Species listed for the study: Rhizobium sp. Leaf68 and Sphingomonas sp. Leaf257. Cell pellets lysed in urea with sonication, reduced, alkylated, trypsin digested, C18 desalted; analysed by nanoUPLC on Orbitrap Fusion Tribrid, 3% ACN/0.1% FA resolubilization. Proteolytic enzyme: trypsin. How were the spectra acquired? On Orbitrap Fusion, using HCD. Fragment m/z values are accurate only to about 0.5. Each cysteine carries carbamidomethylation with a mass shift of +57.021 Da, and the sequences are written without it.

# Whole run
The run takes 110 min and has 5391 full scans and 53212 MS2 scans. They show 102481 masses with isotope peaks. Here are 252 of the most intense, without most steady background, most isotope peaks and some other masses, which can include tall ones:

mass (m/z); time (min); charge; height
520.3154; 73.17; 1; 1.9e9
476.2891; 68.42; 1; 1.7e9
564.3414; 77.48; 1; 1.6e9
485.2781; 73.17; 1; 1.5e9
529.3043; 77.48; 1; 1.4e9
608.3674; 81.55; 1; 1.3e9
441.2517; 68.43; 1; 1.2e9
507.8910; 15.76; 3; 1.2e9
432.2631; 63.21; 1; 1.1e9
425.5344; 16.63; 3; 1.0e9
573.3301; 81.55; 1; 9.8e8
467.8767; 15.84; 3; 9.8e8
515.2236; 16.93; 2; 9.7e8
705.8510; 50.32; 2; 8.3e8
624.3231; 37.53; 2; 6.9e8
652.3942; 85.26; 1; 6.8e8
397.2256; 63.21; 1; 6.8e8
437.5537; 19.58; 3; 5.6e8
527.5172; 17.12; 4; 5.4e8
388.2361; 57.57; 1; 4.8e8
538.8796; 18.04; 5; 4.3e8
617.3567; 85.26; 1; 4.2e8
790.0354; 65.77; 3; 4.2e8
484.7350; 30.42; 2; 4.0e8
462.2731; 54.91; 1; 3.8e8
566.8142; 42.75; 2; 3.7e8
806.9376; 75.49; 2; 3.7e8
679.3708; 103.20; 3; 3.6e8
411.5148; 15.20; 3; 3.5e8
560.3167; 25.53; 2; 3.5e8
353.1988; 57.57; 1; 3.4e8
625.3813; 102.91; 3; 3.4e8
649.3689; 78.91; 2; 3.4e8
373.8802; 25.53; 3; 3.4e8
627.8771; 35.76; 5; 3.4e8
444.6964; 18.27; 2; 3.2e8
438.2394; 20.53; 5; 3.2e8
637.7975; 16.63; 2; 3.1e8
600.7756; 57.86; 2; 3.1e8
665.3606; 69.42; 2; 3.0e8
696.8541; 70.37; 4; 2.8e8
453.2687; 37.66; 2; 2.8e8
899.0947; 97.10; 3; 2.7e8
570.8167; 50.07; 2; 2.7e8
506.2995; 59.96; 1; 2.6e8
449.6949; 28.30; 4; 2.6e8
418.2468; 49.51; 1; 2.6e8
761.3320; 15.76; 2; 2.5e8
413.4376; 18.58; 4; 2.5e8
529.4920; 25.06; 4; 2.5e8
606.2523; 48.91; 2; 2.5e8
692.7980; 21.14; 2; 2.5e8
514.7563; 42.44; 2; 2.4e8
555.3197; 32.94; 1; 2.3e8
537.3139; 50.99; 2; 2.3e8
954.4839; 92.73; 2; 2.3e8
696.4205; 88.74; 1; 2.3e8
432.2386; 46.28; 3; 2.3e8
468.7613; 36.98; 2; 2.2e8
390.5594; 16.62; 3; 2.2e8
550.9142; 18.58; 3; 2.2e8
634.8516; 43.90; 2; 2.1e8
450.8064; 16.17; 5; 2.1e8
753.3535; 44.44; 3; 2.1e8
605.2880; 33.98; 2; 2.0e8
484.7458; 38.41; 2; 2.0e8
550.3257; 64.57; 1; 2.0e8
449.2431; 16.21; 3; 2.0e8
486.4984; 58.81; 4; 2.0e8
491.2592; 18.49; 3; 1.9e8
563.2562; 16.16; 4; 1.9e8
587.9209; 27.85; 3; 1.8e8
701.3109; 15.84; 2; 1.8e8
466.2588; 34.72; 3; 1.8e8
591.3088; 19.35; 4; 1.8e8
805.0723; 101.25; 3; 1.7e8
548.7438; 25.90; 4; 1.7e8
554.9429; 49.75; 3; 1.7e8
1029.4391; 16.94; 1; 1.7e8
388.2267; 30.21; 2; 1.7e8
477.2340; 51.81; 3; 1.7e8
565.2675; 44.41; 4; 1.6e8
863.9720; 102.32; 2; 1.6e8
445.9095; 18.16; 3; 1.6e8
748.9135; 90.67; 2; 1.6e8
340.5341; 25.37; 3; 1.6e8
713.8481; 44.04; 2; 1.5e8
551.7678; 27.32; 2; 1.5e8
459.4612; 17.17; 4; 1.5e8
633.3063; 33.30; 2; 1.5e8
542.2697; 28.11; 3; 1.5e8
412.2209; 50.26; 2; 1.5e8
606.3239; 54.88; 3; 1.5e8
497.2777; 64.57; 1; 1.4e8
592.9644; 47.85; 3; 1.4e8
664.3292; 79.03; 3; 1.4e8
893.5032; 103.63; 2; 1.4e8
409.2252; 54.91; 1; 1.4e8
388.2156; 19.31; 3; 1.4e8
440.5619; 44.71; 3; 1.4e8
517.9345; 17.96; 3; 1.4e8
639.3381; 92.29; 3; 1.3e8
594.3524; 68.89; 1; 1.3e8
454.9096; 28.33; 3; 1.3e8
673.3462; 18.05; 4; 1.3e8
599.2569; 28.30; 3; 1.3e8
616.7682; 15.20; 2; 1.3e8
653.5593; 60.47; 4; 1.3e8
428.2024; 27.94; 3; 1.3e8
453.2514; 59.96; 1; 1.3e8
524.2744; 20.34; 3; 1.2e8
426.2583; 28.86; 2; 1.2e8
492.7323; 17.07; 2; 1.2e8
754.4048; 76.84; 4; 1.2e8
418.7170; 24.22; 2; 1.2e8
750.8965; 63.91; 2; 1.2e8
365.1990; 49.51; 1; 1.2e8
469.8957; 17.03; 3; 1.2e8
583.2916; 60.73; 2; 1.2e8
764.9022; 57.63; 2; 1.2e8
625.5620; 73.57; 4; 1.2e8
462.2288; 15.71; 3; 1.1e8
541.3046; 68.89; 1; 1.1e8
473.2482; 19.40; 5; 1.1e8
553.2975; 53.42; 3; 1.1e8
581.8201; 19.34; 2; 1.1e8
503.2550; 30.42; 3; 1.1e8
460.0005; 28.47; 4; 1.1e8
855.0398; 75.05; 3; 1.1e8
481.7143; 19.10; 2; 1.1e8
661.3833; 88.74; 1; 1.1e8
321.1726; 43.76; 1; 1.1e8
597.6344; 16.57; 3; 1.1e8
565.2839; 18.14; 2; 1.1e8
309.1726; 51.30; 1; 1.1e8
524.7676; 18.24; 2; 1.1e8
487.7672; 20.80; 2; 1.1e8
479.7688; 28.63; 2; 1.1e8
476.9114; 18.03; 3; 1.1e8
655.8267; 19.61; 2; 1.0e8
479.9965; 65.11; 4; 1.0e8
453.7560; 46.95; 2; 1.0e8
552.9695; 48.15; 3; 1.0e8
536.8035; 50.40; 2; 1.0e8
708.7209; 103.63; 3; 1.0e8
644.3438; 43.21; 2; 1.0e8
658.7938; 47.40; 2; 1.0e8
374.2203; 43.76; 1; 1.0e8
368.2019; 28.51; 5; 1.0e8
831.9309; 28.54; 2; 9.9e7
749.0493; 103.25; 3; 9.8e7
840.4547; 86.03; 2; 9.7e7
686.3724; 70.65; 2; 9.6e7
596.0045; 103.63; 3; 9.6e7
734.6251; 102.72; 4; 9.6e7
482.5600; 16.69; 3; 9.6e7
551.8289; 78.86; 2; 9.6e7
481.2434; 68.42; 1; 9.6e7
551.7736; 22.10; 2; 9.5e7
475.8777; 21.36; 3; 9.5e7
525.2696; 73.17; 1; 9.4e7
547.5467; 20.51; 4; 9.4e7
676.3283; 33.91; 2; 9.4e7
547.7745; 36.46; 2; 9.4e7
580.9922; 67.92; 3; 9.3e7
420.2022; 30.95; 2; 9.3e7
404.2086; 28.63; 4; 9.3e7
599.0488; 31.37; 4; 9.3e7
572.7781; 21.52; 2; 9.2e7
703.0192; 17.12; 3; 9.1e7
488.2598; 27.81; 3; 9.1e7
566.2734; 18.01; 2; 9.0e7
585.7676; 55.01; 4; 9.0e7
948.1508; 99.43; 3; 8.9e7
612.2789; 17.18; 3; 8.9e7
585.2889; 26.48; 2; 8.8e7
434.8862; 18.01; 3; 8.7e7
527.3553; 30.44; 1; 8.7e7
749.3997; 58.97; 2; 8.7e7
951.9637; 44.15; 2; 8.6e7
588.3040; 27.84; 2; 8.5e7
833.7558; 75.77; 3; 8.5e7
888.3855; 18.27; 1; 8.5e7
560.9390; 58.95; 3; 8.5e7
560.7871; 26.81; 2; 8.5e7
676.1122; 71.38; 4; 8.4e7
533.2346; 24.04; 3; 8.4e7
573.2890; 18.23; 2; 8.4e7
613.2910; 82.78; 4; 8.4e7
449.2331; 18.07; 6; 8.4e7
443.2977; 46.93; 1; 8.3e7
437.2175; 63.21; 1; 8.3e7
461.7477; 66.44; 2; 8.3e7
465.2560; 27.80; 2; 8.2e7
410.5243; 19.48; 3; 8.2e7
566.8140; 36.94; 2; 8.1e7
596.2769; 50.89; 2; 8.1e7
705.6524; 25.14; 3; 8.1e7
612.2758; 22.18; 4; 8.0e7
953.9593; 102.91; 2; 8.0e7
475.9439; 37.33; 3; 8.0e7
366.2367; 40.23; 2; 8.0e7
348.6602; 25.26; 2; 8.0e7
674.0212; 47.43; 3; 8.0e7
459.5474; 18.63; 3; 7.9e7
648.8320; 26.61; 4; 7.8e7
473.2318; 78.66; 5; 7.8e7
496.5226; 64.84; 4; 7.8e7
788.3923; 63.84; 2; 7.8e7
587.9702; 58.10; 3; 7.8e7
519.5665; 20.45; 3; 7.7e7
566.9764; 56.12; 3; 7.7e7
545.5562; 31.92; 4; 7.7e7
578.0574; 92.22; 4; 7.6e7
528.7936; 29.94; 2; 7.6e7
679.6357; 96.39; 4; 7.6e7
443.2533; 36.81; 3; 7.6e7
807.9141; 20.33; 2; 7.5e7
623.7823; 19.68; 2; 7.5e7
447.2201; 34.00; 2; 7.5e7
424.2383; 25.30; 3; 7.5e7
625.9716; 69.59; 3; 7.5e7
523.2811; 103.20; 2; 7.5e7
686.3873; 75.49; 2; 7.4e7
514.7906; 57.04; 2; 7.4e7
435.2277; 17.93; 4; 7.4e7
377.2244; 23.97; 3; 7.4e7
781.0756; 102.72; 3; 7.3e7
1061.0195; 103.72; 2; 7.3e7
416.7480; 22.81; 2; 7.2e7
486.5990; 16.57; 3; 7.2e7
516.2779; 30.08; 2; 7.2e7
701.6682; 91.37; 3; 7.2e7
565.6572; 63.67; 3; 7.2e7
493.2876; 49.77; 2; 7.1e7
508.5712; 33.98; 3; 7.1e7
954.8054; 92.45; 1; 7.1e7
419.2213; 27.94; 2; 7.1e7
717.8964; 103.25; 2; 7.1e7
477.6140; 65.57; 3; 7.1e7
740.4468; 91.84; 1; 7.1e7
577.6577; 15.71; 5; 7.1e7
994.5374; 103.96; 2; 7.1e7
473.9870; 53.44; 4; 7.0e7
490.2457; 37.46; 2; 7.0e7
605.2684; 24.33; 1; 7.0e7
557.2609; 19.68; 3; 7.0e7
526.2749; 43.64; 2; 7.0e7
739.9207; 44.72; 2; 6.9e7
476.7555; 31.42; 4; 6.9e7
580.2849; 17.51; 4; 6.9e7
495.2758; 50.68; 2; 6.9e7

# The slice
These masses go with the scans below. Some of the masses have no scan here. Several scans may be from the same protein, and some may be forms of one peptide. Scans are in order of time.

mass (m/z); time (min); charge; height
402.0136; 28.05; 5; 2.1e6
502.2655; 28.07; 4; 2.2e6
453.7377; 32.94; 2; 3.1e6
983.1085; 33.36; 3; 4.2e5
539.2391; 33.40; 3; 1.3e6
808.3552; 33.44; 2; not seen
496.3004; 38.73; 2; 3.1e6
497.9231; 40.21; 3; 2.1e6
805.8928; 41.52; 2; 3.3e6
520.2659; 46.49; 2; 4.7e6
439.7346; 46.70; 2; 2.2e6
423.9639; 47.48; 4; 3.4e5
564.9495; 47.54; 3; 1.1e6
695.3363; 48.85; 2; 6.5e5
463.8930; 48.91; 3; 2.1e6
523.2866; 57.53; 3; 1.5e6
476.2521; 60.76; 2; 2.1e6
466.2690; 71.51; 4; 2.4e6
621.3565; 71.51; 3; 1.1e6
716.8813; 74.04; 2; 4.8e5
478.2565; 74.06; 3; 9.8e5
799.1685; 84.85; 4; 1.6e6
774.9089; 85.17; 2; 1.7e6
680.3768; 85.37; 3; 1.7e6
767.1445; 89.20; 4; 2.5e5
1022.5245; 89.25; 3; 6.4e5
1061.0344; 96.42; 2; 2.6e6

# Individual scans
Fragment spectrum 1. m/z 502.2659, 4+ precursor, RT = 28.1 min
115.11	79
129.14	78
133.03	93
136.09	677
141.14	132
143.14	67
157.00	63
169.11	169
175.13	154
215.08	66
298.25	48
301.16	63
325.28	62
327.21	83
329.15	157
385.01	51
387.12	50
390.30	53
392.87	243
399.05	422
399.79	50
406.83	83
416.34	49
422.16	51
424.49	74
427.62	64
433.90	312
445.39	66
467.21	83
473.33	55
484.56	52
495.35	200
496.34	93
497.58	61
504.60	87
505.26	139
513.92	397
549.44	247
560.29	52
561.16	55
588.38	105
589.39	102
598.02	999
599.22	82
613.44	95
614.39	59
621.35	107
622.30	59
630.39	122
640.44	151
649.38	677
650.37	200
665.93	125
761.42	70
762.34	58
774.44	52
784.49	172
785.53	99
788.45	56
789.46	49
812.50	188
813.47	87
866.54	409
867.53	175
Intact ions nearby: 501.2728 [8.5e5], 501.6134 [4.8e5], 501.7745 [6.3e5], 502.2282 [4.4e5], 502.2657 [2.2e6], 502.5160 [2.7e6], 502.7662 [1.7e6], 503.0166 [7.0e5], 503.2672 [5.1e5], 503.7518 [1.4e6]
Interpreted peaks:
y1+ +R: 175.13
y3+ +IK: 416.34
y5+ +HS: 640.44
y7+ +PE: 866.54
y7++: 433.90
y8++ +C: 513.92
y9++ +A: 549.44
y10++ +P: 598.02
y10+++: 399.05
b3+ +GIR: 327.21
b5+ +PA: 495.35
b7+ +PG: 649.38
b7++: 325.28
b8+ +Y: 812.50
b8++: 406.83
a2+: 143.14
a8+: 784.49
imm(Y): 136.09
b7+ isotope: 650.37
b8+ isotope: 813.47
y7+ isotope: 867.53
Suggested sequence: GIRPAPGYPACPEHSIKR
P(correct): 99%
From: Methionine synthase (SB4_17275, A0A147IKF1, Sphingomonas sanguinis)

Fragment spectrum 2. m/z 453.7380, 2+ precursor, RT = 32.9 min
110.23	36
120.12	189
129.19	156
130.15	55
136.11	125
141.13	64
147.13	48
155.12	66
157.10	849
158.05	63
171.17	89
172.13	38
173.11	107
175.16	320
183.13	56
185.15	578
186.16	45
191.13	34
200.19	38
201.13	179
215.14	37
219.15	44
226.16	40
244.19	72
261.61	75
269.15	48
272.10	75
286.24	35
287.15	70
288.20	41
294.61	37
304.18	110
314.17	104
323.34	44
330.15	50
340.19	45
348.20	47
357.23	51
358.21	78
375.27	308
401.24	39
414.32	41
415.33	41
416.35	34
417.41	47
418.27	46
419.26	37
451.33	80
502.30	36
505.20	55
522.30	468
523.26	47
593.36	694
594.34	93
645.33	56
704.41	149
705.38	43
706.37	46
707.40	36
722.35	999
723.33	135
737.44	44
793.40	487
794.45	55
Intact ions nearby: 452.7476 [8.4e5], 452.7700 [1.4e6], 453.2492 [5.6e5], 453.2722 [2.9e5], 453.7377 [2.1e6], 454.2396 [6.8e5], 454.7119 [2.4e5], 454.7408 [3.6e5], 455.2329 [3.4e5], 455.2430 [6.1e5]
Interpreted peaks:
y1+ +R: 175.16
y2+ +E: 304.18
y3+ +A: 375.27
y4+ +F: 522.30
y5+ +A: 593.36
y6+ +E: 722.35
y7+ +A: 793.40
b2+ +LA: 185.15
b3+ +E: 314.17
y2-NH3+: 287.15
y3-NH3+: 358.21
a2+ or y1-H2O+: 157.10
a7+ or y6-H2O+: 704.41
imm(F): 120.12
y4+ isotope: 523.26
y5+ isotope: 594.34
y6+ isotope: 723.33
y7+ isotope: 794.45
Suggested sequence: LAEAFAER
P(correct): 99%
From: Methionine synthase (SB4_17275, A0A147IKF1, Sphingomonas sanguinis)

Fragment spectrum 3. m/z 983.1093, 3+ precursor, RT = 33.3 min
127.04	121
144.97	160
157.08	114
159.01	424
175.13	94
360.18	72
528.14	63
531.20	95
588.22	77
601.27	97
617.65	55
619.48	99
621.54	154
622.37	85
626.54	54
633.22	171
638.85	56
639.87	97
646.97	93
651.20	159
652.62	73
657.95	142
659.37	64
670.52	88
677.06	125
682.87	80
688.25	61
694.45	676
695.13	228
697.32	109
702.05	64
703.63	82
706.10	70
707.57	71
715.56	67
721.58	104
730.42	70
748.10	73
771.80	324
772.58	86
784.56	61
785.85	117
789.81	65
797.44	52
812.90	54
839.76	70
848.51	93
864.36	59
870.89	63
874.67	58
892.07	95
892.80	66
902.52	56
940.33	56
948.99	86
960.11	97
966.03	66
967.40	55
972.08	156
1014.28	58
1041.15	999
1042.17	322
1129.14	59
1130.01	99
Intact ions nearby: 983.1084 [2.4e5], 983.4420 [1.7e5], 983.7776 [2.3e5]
Interpreted peaks: no ion series assigned
Suggested sequence: no reliable match

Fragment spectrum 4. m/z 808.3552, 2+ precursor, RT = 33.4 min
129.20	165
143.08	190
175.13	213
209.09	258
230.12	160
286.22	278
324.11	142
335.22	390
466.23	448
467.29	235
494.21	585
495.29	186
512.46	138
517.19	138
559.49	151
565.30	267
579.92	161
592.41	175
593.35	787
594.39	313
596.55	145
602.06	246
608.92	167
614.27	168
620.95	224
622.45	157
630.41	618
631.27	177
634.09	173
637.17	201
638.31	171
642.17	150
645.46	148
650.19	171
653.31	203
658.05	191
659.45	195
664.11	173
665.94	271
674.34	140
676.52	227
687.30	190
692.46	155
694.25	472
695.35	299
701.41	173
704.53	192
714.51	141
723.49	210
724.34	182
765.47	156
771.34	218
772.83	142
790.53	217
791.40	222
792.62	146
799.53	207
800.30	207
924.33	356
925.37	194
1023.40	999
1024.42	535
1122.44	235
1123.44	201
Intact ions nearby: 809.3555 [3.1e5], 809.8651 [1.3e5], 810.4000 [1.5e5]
Interpreted peaks:
y1+ +R: 175.13
y2+ +C: 335.22
y5+ +TEE: 694.25
y7+ +DD: 924.33
y8+ +V: 1023.40
y9+ +V: 1122.44
y10++ +H: 630.41
y11++ +A: 665.94
y12++ +D: 723.49
b3+ +GID: 286.22
b5+ +AH: 494.21
b6+ +V: 593.35
b7+ +V: 692.46
b7-H2O+: 674.34
a2+: 143.08
a5+: 466.23
a6+: 565.30
y8++ or b10++: 512.46
parent-H2O++: 799.53
b5+ isotope: 495.29
b6+ isotope: 594.39
y7+ isotope: 925.37
y8+ isotope: 1024.42
y9+ isotope: 1123.44
Suggested sequence: GIDAHVVDDTEECR
P(correct): 99%
From: Methionine synthase (SB4_17275, A0A147IKF1, Sphingomonas sanguinis)

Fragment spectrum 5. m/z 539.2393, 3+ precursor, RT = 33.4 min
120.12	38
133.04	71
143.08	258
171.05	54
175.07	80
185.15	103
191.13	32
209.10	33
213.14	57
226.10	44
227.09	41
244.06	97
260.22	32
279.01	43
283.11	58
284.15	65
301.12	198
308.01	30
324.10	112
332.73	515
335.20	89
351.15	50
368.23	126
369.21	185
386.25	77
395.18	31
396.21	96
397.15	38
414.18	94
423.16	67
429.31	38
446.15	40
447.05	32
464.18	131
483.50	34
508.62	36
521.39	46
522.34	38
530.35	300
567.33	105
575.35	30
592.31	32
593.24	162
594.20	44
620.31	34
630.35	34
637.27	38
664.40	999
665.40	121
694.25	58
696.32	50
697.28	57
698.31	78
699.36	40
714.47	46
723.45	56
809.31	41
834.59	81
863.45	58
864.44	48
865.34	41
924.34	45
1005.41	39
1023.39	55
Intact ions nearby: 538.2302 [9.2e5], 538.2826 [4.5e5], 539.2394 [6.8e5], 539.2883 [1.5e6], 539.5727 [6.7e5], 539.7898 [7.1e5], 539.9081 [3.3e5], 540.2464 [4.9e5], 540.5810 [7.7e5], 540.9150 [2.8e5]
Same neutral mass as scan 4, in a different charge state and at about the same time. Shared peaks include that scan's y1+, y2+, y5+, y7+, y10++ and y12++.
Interpreted peaks:
y1+ +R: 175.07
y2+ +C: 335.20
y3+ +E: 464.18
y4+ +E: 593.24
y5+ +T: 694.25
y6+ +D: 809.31
y7+ +D: 924.34
y10++ +HVV: 630.35
y12++ +DA: 723.45
b2+ +GI: 171.05
y3-H2O+: 446.15
a2+: 143.08
a7+: 664.40
y4+ isotope: 594.20
Suggested sequence: GIDAHVVDDTEECR
P(correct): 99%
From: Methionine synthase (SB4_17275, A0A147IKF1, Sphingomonas sanguinis)

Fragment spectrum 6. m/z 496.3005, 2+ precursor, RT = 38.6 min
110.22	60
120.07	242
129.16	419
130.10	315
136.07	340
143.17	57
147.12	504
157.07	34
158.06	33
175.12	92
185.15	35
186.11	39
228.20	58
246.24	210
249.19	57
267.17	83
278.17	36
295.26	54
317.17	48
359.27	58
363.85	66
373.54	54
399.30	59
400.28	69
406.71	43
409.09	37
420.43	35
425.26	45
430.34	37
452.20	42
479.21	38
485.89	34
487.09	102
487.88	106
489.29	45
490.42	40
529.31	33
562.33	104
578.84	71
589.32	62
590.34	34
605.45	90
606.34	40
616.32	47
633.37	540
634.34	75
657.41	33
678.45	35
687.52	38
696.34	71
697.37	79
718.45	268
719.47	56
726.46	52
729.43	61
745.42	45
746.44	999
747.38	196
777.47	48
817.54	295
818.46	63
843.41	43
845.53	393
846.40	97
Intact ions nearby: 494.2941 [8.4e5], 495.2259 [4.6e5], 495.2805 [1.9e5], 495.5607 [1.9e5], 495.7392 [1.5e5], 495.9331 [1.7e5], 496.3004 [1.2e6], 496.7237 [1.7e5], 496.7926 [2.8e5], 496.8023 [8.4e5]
Interpreted peaks:
y1+ +K: 147.12
y2+ +V: 246.24
y3+ +L: 359.27
y4+ +A: 430.34
b3+ +RLE: 399.30
b4+ +Y: 562.33
b5+ +A: 633.37
b6+ +L: 746.44
b7+ +V: 845.53
y2-H2O+: 228.20
b5-NH3+: 616.32
b6-NH3+: 729.43
a1+: 129.16
a5+: 605.45
a6+: 718.45
y7-H2O+ or a7+: 817.54
parent-H2O++: 487.09
imm(Y): 136.07
b5+ isotope: 634.34
b6+ isotope: 747.38
b7+ isotope: 846.40
Suggested sequence: RLEYALVK
P(correct): 90%
From: Methionine synthase (SB4_17275, A0A147IKF1, Sphingomonas sanguinis)

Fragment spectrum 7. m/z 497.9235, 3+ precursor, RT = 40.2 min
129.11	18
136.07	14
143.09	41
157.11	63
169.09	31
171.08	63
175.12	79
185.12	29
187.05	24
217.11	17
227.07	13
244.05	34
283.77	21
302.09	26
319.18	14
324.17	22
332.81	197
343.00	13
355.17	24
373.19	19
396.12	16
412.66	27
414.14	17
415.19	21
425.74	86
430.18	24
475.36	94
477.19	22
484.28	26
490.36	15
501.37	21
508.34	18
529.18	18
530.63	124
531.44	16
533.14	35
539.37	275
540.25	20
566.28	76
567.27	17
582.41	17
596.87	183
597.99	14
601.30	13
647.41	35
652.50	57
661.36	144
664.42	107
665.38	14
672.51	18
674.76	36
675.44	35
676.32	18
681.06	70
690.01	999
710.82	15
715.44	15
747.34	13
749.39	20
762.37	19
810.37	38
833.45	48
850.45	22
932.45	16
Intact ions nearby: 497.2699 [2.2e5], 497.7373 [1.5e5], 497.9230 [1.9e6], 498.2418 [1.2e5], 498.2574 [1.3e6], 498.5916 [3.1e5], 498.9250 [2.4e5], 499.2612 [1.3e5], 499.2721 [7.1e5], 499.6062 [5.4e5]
Interpreted peaks:
y1+ +R: 175.12
y3+ +VR: 430.18
y4+ +A: 501.37
y5+ +Y: 664.42
y5++: 332.81
y7+ +AD: 850.45
y7++: 425.74
y8++ +V: 475.36
y9++ +Q: 539.37
y10++ +D: 596.87
y11++ +E: 661.36
y12++ +G: 690.01
b2+ +IG: 171.08
b4+ +ED: 415.19
y4-NH3+: 484.28
y5-NH3+: 647.41
y7-NH3+: 833.45
b8-H2O+: 810.37
a2+: 143.09
y9-H2O++ or y9-NH3++: 530.63
y5+ isotope: 665.38
Suggested sequence: IGEDQVADYAVRR
P(correct): 99%
From: a variant or close relative of Methionine synthase (SB4_17275, A0A147IKF1, Sphingomonas sanguinis)

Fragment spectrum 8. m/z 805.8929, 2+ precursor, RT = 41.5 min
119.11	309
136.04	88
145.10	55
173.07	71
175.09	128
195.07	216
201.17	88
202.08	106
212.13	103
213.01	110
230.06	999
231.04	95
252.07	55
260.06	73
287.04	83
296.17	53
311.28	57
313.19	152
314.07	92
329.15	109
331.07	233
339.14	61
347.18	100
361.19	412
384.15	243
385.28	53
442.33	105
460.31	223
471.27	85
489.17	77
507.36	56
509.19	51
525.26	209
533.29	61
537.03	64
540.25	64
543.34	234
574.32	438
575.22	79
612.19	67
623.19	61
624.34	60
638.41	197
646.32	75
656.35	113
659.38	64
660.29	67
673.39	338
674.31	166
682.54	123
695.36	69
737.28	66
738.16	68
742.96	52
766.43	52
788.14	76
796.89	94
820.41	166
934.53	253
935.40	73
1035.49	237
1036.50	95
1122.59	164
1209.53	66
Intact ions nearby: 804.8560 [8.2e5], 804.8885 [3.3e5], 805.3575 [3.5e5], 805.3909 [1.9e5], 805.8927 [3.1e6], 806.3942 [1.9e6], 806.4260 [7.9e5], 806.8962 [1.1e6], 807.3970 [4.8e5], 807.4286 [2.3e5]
Interpreted peaks:
y1+ +R: 175.09
y3+ +GE: 361.19
y4+ +V: 460.31
y5+ +N: 574.32
y6+ +V: 673.39
y7+ +F: 820.41
y8+ +N: 934.53
y9+ +T: 1035.49
y10+ +S: 1122.59
y11+ +S: 1209.53
b2+ +TQ: 230.06
b3+ +T: 331.07
b5+ +AS: 489.17
y4-H2O+: 442.33
y6-NH3+: 656.35
y13-H2O++: 682.54
b2-H2O+: 212.13
b2-NH3+: 213.01
b3-H2O+: 313.19
b4-H2O+: 384.15
b5-H2O+: 471.27
b7-H2O+: 659.38
b7-NH3+: 660.29
a2+: 202.08
parent-H2O++: 796.89
y5+ isotope: 575.22
y6+ isotope: 674.31
y8+ isotope: 935.40
y9+ isotope: 1036.50
Suggested sequence: TQTASSTNFVNVGER
P(correct): 99%
From: Methionine synthase (SB4_17275, A0A147IKF1, Sphingomonas sanguinis)

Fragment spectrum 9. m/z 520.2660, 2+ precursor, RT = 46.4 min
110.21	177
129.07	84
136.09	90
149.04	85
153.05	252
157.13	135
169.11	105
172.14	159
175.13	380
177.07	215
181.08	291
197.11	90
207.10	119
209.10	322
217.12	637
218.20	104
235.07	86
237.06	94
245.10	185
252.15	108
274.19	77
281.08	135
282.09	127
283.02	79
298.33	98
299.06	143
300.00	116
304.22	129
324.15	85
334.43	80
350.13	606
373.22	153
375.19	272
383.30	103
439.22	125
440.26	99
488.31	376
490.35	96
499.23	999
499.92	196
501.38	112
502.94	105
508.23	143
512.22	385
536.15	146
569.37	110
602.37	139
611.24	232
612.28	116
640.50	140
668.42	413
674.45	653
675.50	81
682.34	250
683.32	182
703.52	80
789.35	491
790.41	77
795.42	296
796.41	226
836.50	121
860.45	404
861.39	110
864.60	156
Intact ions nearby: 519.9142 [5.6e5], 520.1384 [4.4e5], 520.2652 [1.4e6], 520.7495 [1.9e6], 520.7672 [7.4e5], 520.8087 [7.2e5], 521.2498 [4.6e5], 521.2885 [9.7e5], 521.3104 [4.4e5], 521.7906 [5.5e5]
Interpreted peaks:
y1+ +R: 175.13
y3+ +YT: 439.22
y5+ +GD: 611.24
y6+ +A: 682.34
y7+ +L: 795.42
b2+ +MI: 245.10
y1-H2O+: 157.13
a2+: 217.12
parent-NH3++: 512.22
imm(Y): 136.09
y5+ isotope: 612.28
Suggested sequence: MILAGDYTR
P(correct): 80%
From: Methionine synthase (SB4_17275, A0A147IKF1, Sphingomonas sanguinis), if the peptide is right

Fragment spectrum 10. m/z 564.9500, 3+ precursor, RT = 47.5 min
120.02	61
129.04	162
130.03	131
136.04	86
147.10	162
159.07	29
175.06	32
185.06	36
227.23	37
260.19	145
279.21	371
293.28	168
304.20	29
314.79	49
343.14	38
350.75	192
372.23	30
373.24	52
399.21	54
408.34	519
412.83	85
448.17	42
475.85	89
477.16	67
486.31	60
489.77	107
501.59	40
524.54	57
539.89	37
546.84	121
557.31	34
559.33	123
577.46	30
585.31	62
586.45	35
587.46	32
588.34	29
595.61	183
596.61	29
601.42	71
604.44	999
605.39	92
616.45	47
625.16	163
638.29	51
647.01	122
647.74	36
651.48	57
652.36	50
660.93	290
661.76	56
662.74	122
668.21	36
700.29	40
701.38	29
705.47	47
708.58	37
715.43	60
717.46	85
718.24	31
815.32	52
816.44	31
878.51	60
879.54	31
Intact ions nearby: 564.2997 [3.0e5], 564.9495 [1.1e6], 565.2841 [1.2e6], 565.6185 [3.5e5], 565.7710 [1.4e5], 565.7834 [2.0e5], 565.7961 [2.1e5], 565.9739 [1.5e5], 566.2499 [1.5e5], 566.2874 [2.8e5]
Interpreted peaks:
y1+ +K: 147.10
y2+ +L: 260.19
y4+ +IL: 486.31
y5+ +D: 601.42
y6+ +N: 715.43
y7+ +Y: 878.51
b2+ +FR: 304.20
b4+ +SG: 448.17
b5+ +H: 585.31
b5++: 293.28
b6+ +D: 700.29
b6++: 350.75
b7+ +D: 815.32
b7++: 408.34
b8++ +Y: 489.77
b9++ +N: 546.84
b10++ +D: 604.44
b11++ +I: 660.93
b12++ +L: 717.46
y1-H2O+: 129.04
parent-H2O+++: 559.33
imm(Y): 136.04
b7+ isotope: 816.44
y7+ isotope: 879.54
Suggested sequence: FRSGHDDYNDILLK
P(correct): 99%
From: Methionine synthase (SB4_17275, A0A147IKF1, Sphingomonas sanguinis)

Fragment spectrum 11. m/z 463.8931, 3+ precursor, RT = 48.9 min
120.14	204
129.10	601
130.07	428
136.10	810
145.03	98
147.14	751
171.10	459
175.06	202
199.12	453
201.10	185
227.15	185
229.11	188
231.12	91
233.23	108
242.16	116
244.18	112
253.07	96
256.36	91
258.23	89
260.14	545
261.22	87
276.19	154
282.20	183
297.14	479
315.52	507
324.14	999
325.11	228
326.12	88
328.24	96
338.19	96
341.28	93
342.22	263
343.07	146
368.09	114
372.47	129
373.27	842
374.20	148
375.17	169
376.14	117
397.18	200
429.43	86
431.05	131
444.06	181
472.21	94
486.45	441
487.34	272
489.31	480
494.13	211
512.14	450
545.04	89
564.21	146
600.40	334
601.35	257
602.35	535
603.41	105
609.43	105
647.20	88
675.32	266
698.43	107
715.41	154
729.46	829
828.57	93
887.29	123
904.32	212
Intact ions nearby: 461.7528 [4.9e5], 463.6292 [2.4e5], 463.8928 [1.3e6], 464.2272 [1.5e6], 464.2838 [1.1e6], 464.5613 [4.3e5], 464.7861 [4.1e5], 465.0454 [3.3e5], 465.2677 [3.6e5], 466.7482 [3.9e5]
Relative to scan 10, the neutral mass is about 303.17 Da lighter. The peaks in common include that scan's y1+, y2+, y4+, y5+ and y6+. Shifted by that mass, divided by the ion's charge: that scan's b4+ to 145.03 (b2+ here), b5+ to 282.20 (b3+ here), b6+ to 397.18 (b4+ here), b6++ to 199.12 (b4++ here), b7+ to 512.14 (b5+ here).
Interpreted peaks:
y1+ +K: 147.14
y2+ +L: 260.14
y3+ +L: 373.27
y4+ +I: 486.45
y5+ +D: 601.35
y6+ +N: 715.41
b2+ +SG: 145.03
b3+ +H: 282.20
b4+ +D: 397.18
b4++: 199.12
b5+ +D: 512.14
b6+ +Y: 675.32
b6++: 338.19
b8+ +ND: 904.32
y1-H2O+: 129.10
y2-H2O+: 242.16
y6-NH3+: 698.43
b5-H2O+: 494.13
imm(Y): 136.10
y3+ isotope: 374.20
Suggested sequence: SGHDDYNDILLK
P(correct): 99%
From: Methionine synthase (SB4_17275, A0A147IKF1, Sphingomonas sanguinis)

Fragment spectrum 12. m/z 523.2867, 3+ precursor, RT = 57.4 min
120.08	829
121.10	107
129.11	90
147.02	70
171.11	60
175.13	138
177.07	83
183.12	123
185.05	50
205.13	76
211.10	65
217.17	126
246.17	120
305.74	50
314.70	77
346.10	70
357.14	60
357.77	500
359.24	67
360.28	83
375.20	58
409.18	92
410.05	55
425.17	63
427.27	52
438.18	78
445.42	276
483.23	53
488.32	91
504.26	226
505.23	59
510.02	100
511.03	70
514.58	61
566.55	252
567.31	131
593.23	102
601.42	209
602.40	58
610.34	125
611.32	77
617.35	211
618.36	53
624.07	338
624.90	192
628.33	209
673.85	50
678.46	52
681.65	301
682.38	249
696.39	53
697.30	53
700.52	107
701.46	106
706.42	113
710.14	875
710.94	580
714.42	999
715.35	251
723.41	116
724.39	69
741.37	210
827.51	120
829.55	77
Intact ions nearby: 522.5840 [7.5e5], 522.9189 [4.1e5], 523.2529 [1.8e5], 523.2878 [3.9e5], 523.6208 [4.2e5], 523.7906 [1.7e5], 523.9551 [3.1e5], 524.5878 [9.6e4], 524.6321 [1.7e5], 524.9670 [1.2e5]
Interpreted peaks:
y1+ +R: 175.13
y2+ +A: 246.17
y3+ +E: 375.20
y4+ +E: 504.26
y5+ +L: 617.35
y6+ +P: 714.42
y6++: 357.77
y7+ +L: 827.51
b7+: 628.33
b7++: 314.70
b8+ +L: 741.37
y6-H2O+: 696.39
y13-H2O++: 682.38
b5-H2O+: 425.17
b7-H2O+: 610.34
b8-H2O+: 723.41
y4+ isotope: 505.23
y6+ isotope: 715.35
Suggested sequence: EGKGANALLPLEEAR
P(correct): 99%
From: Methionine synthase (SB4_17275, A0A147IKF1, Sphingomonas sanguinis)

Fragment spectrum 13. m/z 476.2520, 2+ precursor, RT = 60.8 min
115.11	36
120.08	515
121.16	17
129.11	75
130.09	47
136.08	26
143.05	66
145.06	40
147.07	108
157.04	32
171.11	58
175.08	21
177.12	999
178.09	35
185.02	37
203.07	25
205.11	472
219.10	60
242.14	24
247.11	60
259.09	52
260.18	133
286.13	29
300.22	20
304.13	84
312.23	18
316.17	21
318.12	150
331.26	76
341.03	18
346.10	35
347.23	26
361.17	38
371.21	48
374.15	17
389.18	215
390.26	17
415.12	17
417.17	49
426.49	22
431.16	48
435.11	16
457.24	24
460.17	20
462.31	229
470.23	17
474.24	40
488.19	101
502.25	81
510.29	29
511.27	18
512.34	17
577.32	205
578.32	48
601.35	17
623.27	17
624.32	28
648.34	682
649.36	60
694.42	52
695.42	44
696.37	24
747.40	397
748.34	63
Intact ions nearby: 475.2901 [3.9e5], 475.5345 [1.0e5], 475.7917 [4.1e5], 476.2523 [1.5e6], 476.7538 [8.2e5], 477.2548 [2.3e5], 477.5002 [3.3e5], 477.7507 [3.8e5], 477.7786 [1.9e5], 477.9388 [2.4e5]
Interpreted peaks:
y1+ +K: 147.07
y2+ +L: 260.18
y3+ +A: 331.26
y4+ +M: 462.31
y5+ +D: 577.32
y6+ +A: 648.34
y7+ +V: 747.40
b2+ +GF: 205.11
b3+ +V: 304.13
y1-H2O+: 129.11
y2-H2O+: 242.14
b3-H2O+: 286.13
a2+: 177.12
imm(F): 120.08
y5+ isotope: 578.32
y6+ isotope: 649.36
y7+ isotope: 748.34
Suggested sequence: GFVADMALK
P(correct): 99%
From: Methionine synthase (SB4_17275, A0A147IKF1, Sphingomonas sanguinis)

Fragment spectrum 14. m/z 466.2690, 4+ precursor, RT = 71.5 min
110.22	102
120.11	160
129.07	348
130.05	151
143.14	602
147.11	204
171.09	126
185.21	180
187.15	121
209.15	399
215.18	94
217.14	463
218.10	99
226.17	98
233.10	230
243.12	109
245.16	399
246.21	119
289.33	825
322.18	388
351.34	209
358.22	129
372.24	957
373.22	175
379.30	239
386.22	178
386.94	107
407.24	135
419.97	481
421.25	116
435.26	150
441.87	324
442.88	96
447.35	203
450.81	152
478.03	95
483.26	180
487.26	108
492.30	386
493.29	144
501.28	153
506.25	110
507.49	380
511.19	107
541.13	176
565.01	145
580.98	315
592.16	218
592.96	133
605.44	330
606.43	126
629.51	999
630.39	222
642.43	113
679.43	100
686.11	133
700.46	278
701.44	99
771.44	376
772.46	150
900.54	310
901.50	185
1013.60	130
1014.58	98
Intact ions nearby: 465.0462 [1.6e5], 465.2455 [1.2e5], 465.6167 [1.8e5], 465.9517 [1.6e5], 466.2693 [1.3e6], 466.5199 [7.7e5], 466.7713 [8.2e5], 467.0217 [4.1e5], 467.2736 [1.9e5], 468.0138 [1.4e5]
Interpreted peaks:
y1+ +K: 147.11
y4+ +PGA: 372.24
y5+ +E: 501.28
y7+ +AK: 700.46
y8+ +A: 771.44
y9+ +E: 900.54
y9++: 450.81
y10+ +I: 1013.60
y10++: 507.49
y11++ +F: 580.98
y12+++ +P: 419.97
y13++ +L: 686.11
y16+++ +AHL: 565.01
b2+ +AV: 171.09
b4+ +AH: 379.30
b5+ +L: 492.30
b6+ +L: 605.44
y1-H2O+: 129.07
y5-H2O+: 483.26
a2+: 143.14
y6+ or y12++: 629.51
imm(H): 110.22
imm(F): 120.11
y4+ isotope: 373.22
b5+ isotope: 493.29
b6+ isotope: 606.43
y7+ isotope: 701.44
y8+ isotope: 772.46
y9+ isotope: 901.50
y10+ isotope: 1014.58
Suggested sequence: AVAHLLPFIEAAKEPGAK
P(correct): 99%
From: Methionine synthase (SB4_17275, A0A147IKF1, Sphingomonas sanguinis)

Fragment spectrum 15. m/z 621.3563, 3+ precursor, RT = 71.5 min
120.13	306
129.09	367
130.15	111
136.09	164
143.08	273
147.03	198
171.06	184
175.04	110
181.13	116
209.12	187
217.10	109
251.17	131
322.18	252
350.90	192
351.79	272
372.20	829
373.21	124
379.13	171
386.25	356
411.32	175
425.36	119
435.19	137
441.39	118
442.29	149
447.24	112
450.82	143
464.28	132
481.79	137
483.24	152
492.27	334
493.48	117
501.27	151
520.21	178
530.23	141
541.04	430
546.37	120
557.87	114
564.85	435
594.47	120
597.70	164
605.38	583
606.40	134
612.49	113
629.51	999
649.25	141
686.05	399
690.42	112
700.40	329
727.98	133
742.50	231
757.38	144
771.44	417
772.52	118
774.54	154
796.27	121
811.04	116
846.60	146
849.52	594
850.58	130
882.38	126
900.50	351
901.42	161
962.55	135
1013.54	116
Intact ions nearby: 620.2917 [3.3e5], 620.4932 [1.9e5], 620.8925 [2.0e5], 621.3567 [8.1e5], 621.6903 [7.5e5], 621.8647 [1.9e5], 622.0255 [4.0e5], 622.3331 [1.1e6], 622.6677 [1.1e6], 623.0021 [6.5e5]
The same neutral mass as scan 14, in a different charge state and at about the same time. Recurring here: that scan's y5+, y7+, y8+, y9+, y9++, y10+, y13++ and y16+++.
Interpreted peaks:
y1+ +K: 147.03
y4+ +PGA: 372.20
y5+ +E: 501.27
y5++: 251.17
y7+ +AK: 700.40
y7++: 350.90
y8+ +A: 771.44
y8++: 386.25
y9+ +E: 900.50
y9++: 450.82
y10+ +I: 1013.54
y12++ +PF: 629.51
y13++ +L: 686.05
y14++ +L: 742.50
y15++ +H: 811.04
y15+++: 541.04
y16++ +A: 846.60
y16+++: 564.85
b2+ +AV: 171.06
b4+ +AH: 379.13
b5+ +L: 492.27
b6+ +L: 605.38
b7++ +P: 351.79
b8+ +F: 849.52
b8++: 425.36
b9+ +I: 962.55
b9++: 481.79
b10++ +E: 546.37
y1-H2O+: 129.09
y5-H2O+: 483.24
a2+: 143.08
a5+: 464.28
imm(F): 120.13
y4+ isotope: 373.21
b6+ isotope: 606.40
y8+ isotope: 772.52
b8+ isotope: 850.58
y9+ isotope: 901.42
Suggested sequence: AVAHLLPFIEAAKEPGAK
P(correct): 99%
From: Methionine synthase (SB4_17275, A0A147IKF1, Sphingomonas sanguinis)

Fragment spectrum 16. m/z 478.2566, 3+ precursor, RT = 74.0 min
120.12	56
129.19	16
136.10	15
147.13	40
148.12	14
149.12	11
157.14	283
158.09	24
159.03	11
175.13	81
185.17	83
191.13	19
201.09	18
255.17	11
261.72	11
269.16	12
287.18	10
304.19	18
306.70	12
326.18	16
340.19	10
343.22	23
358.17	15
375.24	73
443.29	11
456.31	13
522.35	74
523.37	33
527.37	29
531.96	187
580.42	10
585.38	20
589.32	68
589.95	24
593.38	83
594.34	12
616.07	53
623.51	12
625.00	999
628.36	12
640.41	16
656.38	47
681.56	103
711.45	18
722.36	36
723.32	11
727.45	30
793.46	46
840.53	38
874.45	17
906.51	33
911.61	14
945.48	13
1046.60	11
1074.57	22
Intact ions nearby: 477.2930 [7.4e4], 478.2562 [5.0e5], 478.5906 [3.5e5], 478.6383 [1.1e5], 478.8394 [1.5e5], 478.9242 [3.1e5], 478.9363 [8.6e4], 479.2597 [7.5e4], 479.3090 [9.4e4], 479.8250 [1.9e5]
Compared with scan 2, this peptide measures about 526.29 Da heavier. Shared peaks include that scan's y1+, y3+, y4+, y5+, y6+ and y7+. Moved by the same mass: that scan's b2+ to 711.45 (b7+ here), b3+ to 840.53 (b8+ here).
Interpreted peaks:
y1+ +R: 175.13
y3+ +AE: 375.24
y4+ +F: 522.35
y5+ +A: 593.38
y6+ +E: 722.36
y7+ +A: 793.46
y8+ +L: 906.51
y9++ +R: 531.96
y10++ +D: 589.32
y11++ +A: 625.00
y12++ +L: 681.56
b2+ +AL: 185.17
b5+ +ADR: 527.37
b6+ +L: 640.41
b7+ +A: 711.45
b8+ +E: 840.53
y11-H2O++: 616.07
a4+: 343.22
a2+ or y1-H2O+: 157.14
imm(F): 120.12
y4+ isotope: 523.37
y5+ isotope: 594.34
y6+ isotope: 723.32
Suggested sequence: ALADRLAEAFAER
P(correct): 99%
From: Methionine synthase (SB4_17275, A0A147IKF1, Sphingomonas sanguinis)

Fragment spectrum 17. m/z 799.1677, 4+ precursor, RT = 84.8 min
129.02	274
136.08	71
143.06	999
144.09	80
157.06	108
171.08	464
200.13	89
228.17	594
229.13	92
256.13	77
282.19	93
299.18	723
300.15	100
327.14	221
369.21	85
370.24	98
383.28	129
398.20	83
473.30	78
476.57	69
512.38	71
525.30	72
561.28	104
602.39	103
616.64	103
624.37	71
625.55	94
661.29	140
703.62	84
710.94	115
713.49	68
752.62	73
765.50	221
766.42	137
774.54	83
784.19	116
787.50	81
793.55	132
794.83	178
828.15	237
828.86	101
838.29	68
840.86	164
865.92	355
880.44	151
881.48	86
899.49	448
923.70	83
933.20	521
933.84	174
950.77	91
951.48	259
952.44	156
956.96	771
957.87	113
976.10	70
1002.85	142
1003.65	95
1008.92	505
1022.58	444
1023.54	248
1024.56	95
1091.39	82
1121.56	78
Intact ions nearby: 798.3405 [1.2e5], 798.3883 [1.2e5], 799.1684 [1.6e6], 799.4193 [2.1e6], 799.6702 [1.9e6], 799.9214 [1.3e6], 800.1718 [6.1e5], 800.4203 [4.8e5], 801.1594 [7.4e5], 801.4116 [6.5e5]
Interpreted peaks:
y4+: 473.30
y5+ +E: 602.39
y6+ +Y: 765.50
y6++: 383.28
y7+ +D: 880.44
y8+ +A: 951.48
y9+ +A: 1022.58
y10+ +V: 1121.56
y11++ +Q: 625.55
y15++: 840.86
y17++ +RD: 976.10
y23+++: 865.92
y25+++ +TT: 933.20
y26+++ +A: 956.96
y28+++ +GV: 1008.92
b2+ +AV: 171.08
b3+ +G: 228.17
b4+ +V: 327.14
b5+ +A: 398.20
b8+ +TTL: 713.49
b10+ +VS: 899.49
a2+: 143.06
a3+: 200.13
a4+: 299.18
a5+: 370.24
imm(Y): 136.08
y6+ isotope: 766.42
y8+ isotope: 952.44
y9+ isotope: 1023.54
Suggested sequence: AVGVATTLVSDTQRDPYVAQVAADYEAVRK
P(correct): 99%
From: Methionine synthase (SB4_17275, A0A147IKF1, Sphingomonas sanguinis)

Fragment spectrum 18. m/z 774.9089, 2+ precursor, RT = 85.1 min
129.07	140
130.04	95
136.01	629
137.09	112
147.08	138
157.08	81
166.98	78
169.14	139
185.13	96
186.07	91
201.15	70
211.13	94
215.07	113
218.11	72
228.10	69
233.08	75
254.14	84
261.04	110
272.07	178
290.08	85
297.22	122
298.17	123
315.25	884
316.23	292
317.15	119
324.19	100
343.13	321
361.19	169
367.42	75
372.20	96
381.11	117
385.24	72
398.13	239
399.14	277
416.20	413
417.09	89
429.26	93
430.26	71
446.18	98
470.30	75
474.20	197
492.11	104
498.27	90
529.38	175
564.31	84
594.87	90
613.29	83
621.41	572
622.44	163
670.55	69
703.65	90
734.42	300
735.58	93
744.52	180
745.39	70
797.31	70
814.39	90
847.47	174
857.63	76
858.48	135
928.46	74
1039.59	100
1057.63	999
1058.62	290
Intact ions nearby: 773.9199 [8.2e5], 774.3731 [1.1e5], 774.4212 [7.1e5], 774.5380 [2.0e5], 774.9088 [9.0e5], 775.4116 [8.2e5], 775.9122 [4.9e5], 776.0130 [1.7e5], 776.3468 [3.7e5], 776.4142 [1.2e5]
Interpreted peaks:
y1+ +K: 147.08
y6+: 564.31
y7+ +G: 621.41
y8+ +I: 734.42
y9+ +L: 847.47
y11+ +PL: 1057.63
y11++: 529.38
y12++ +M: 594.87
b2+ +AG: 129.07
b4+ +MT: 361.19
b5+ +M: 492.11
b9+: 928.46
y11-H2O+: 1039.59
b4-H2O+: 343.13
b5-H2O+: 474.20
b8-H2O+: 797.31
y7+ isotope: 622.44
y8+ isotope: 735.58
y11+ isotope: 1058.62
Suggested sequence: AGMTMPLLIGGATTSK
P(correct): 95%
From: Methionine synthase (SB4_17275, A0A147IKF1, Sphingomonas sanguinis)

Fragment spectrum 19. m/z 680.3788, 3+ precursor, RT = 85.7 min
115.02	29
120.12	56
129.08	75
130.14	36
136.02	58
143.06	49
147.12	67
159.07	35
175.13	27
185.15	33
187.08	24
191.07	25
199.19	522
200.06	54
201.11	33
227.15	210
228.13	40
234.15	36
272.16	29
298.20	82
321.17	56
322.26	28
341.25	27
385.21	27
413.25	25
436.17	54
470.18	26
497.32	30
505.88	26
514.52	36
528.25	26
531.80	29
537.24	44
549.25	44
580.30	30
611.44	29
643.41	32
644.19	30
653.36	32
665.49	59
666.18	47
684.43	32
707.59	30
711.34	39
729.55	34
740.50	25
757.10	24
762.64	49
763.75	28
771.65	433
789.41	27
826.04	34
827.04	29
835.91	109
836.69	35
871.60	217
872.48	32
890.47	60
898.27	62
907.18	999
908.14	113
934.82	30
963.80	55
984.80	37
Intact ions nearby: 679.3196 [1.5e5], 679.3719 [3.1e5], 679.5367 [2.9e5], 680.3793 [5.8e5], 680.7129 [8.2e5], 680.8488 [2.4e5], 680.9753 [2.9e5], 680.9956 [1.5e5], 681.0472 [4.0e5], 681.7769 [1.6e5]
Interpreted peaks:
y1+ +K: 147.12
y2+ +S: 234.15
y3+ +S: 321.17
y4+ +D: 436.17
y5+ +I: 549.25
y8+ +PIM: 890.47
y12++: 665.49
y14++ +PD: 771.65
y15++ +E: 835.91
y16++ +A: 871.60
y17++ +A: 907.18
b2+ +LI: 227.15
b3+ +A: 298.20
y1-H2O+: 129.08
a2+: 199.19
Suggested sequence: LIAAEPDIARVPIMIDSSK
P(correct): 99%
From: Methionine synthase (SB4_17275, A0A147IKF1, Sphingomonas sanguinis)

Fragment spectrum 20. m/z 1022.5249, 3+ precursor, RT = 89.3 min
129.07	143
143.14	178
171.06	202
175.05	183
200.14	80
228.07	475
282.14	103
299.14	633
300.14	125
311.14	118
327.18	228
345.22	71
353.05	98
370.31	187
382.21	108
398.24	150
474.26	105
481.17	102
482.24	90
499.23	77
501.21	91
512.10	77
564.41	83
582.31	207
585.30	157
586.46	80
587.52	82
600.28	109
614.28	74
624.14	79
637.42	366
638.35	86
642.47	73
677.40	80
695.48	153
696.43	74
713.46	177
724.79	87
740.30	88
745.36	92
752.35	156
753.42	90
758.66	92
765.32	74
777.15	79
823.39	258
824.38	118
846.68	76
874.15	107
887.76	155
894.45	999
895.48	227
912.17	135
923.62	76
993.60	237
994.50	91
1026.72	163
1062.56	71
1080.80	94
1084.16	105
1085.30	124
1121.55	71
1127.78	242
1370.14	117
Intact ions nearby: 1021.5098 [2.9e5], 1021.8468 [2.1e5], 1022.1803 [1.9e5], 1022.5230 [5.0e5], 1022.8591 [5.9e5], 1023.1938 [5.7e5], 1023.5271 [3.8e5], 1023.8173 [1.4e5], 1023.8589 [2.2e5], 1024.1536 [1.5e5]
Against scan 17, the neutral mass is about 128.09 Da lighter. Recurring here: scan 17's b2+, b3+, b4+, b5+ and b8+. Shifted by that mass: scan 17's y4+ to 345.22 (y3+ here), y5+ to 474.26 (y4+ here), y6+ to 637.42 (y5+ here), y7+ to 752.35 (y6+ here), y8+ to 823.39 (y7+ here).
Interpreted peaks:
y1+ +R: 175.05
y3+ +AV: 345.22
y4+ +E: 474.26
y5+ +Y: 637.42
y6+ +D: 752.35
y7+ +A: 823.39
y8+ +A: 894.45
y9+ +V: 993.60
y10+ +Q: 1121.55
y16++: 912.17
y18++ +TQ: 1026.72
y19++ +D: 1084.16
y20++ +S: 1127.78
y25++: 1370.14
b2+ +AV: 171.06
b3+ +G: 228.07
b4+ +V: 327.18
b5+ +A: 398.24
b6+ +T: 499.23
b7+ +T: 600.28
b8+ +L: 713.46
b7-H2O+: 582.31
b8-H2O+: 695.48
a2+: 143.14
a3+: 200.14
y5+ isotope: 638.35
b8-H2O+ isotope: 696.43
y6+ isotope: 753.42
y7+ isotope: 824.38
y8+ isotope: 895.48
y9+ isotope: 994.50
Suggested sequence: AVGVATTLVSDTQRDPYVAQVAADYEAVR
P(correct): 99%
From: Methionine synthase (SB4_17275, A0A147IKF1, Sphingomonas sanguinis)

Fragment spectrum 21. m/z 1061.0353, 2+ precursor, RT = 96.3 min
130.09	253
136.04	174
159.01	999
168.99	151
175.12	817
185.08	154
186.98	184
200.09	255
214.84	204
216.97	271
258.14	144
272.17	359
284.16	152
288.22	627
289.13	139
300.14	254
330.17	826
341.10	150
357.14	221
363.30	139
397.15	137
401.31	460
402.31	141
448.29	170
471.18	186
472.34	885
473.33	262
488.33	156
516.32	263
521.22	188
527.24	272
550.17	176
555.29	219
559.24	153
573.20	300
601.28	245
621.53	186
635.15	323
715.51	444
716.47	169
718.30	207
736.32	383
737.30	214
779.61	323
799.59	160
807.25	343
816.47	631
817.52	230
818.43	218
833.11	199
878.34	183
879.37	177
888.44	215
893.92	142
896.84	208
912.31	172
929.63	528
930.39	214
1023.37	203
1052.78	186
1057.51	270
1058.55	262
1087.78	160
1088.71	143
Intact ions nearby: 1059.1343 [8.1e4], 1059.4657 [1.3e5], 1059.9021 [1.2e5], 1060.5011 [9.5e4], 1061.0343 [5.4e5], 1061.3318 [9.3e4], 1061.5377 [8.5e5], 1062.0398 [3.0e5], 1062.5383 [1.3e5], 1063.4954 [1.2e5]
Interpreted peaks:
y1+ +R: 175.12
y2+ +I: 288.22
y3+ +L: 401.31
y4+ +A: 472.34
y5+ +E: 601.28
y6+ +N: 715.51
y7+ +T: 816.47
y8+ +L: 929.63
y9+ +Q: 1057.51
b2+ +TD: 216.97
b3+ +L: 330.17
b4+ +W: 516.32
b5+ +G: 573.20
b6+ +Y: 736.32
b7+ +A: 807.25
b8+ +A: 878.34
b5-H2O+: 555.29
b6-H2O+: 718.30
a4+: 488.33
imm(Y): 136.04
imm(W): 159.01
y3+ isotope: 402.31
y4+ isotope: 473.33
y6+ isotope: 716.47
b6+ isotope: 737.30
y7+ isotope: 817.52
Suggested sequence: TDLWGYAAGEQLTNEALIR
P(correct): 99%
From: Methionine synthase (SB4_17275, A0A147IKF1, Sphingomonas sanguinis)

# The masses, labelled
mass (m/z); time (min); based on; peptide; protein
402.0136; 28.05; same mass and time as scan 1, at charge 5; GIRPAPGYPACPEHSIKR; Methionine synthase (A0A147IKF1)
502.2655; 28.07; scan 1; GIRPAPGYPACPEHSIKR; Methionine synthase (A0A147IKF1)
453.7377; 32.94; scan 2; LAEAFAER; Methionine synthase (A0A147IKF1)
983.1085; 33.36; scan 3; unlabelled; -
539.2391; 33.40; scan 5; GIDAHVVDDTEECR; Methionine synthase (A0A147IKF1)
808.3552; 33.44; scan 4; GIDAHVVDDTEECR; Methionine synthase (A0A147IKF1)
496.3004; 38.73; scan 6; RLEYALVK; Methionine synthase (A0A147IKF1)
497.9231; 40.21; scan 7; IGEDQVADYAVRR; a variant or close relative of Methionine synthase (A0A147IKF1)
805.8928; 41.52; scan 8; TQTASSTNFVNVGER; Methionine synthase (A0A147IKF1)
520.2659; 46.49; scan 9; MILAGDYTR (uncertain); Methionine synthase (A0A147IKF1), if the peptide is right
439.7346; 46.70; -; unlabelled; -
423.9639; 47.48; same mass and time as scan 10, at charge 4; FRSGHDDYNDILLK; Methionine synthase (A0A147IKF1)
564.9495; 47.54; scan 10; FRSGHDDYNDILLK; Methionine synthase (A0A147IKF1)
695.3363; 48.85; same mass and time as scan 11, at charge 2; SGHDDYNDILLK; Methionine synthase (A0A147IKF1)
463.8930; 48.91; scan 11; SGHDDYNDILLK; Methionine synthase (A0A147IKF1)
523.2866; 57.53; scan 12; EGKGANALLPLEEAR; Methionine synthase (A0A147IKF1)
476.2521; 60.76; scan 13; GFVADMALK; Methionine synthase (A0A147IKF1)
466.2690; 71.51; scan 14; AVAHLLPFIEAAKEPGAK; Methionine synthase (A0A147IKF1)
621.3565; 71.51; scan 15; AVAHLLPFIEAAKEPGAK; Methionine synthase (A0A147IKF1)
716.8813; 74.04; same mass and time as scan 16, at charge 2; ALADRLAEAFAER; Methionine synthase (A0A147IKF1)
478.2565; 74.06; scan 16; ALADRLAEAFAER; Methionine synthase (A0A147IKF1)
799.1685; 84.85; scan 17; AVGVATTLVSDTQRDPYVAQVAADYEAVRK; Methionine synthase (A0A147IKF1)
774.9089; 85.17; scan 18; AGMTMPLLIGGATTSK; Methionine synthase (A0A147IKF1)
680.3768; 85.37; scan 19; LIAAEPDIARVPIMIDSSK; Methionine synthase (A0A147IKF1)
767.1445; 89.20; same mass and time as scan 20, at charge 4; AVGVATTLVSDTQRDPYVAQVAADYEAVR; Methionine synthase (A0A147IKF1)
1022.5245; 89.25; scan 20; AVGVATTLVSDTQRDPYVAQVAADYEAVR; Methionine synthase (A0A147IKF1)
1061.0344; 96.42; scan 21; TDLWGYAAGEQLTNEALIR; Methionine synthase (A0A147IKF1)

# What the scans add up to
- Scans 1, 2, 4, 5, 6, 7, 8, 10, 11, 12, 13, 14, 15, 16, 17, 18, 19, 20 and 21: 17 peptides of Methionine synthase (SB4_17275, A0A147IKF1, Sphingomonas sanguinis) or of its close relatives. Scan 9 may belong here too.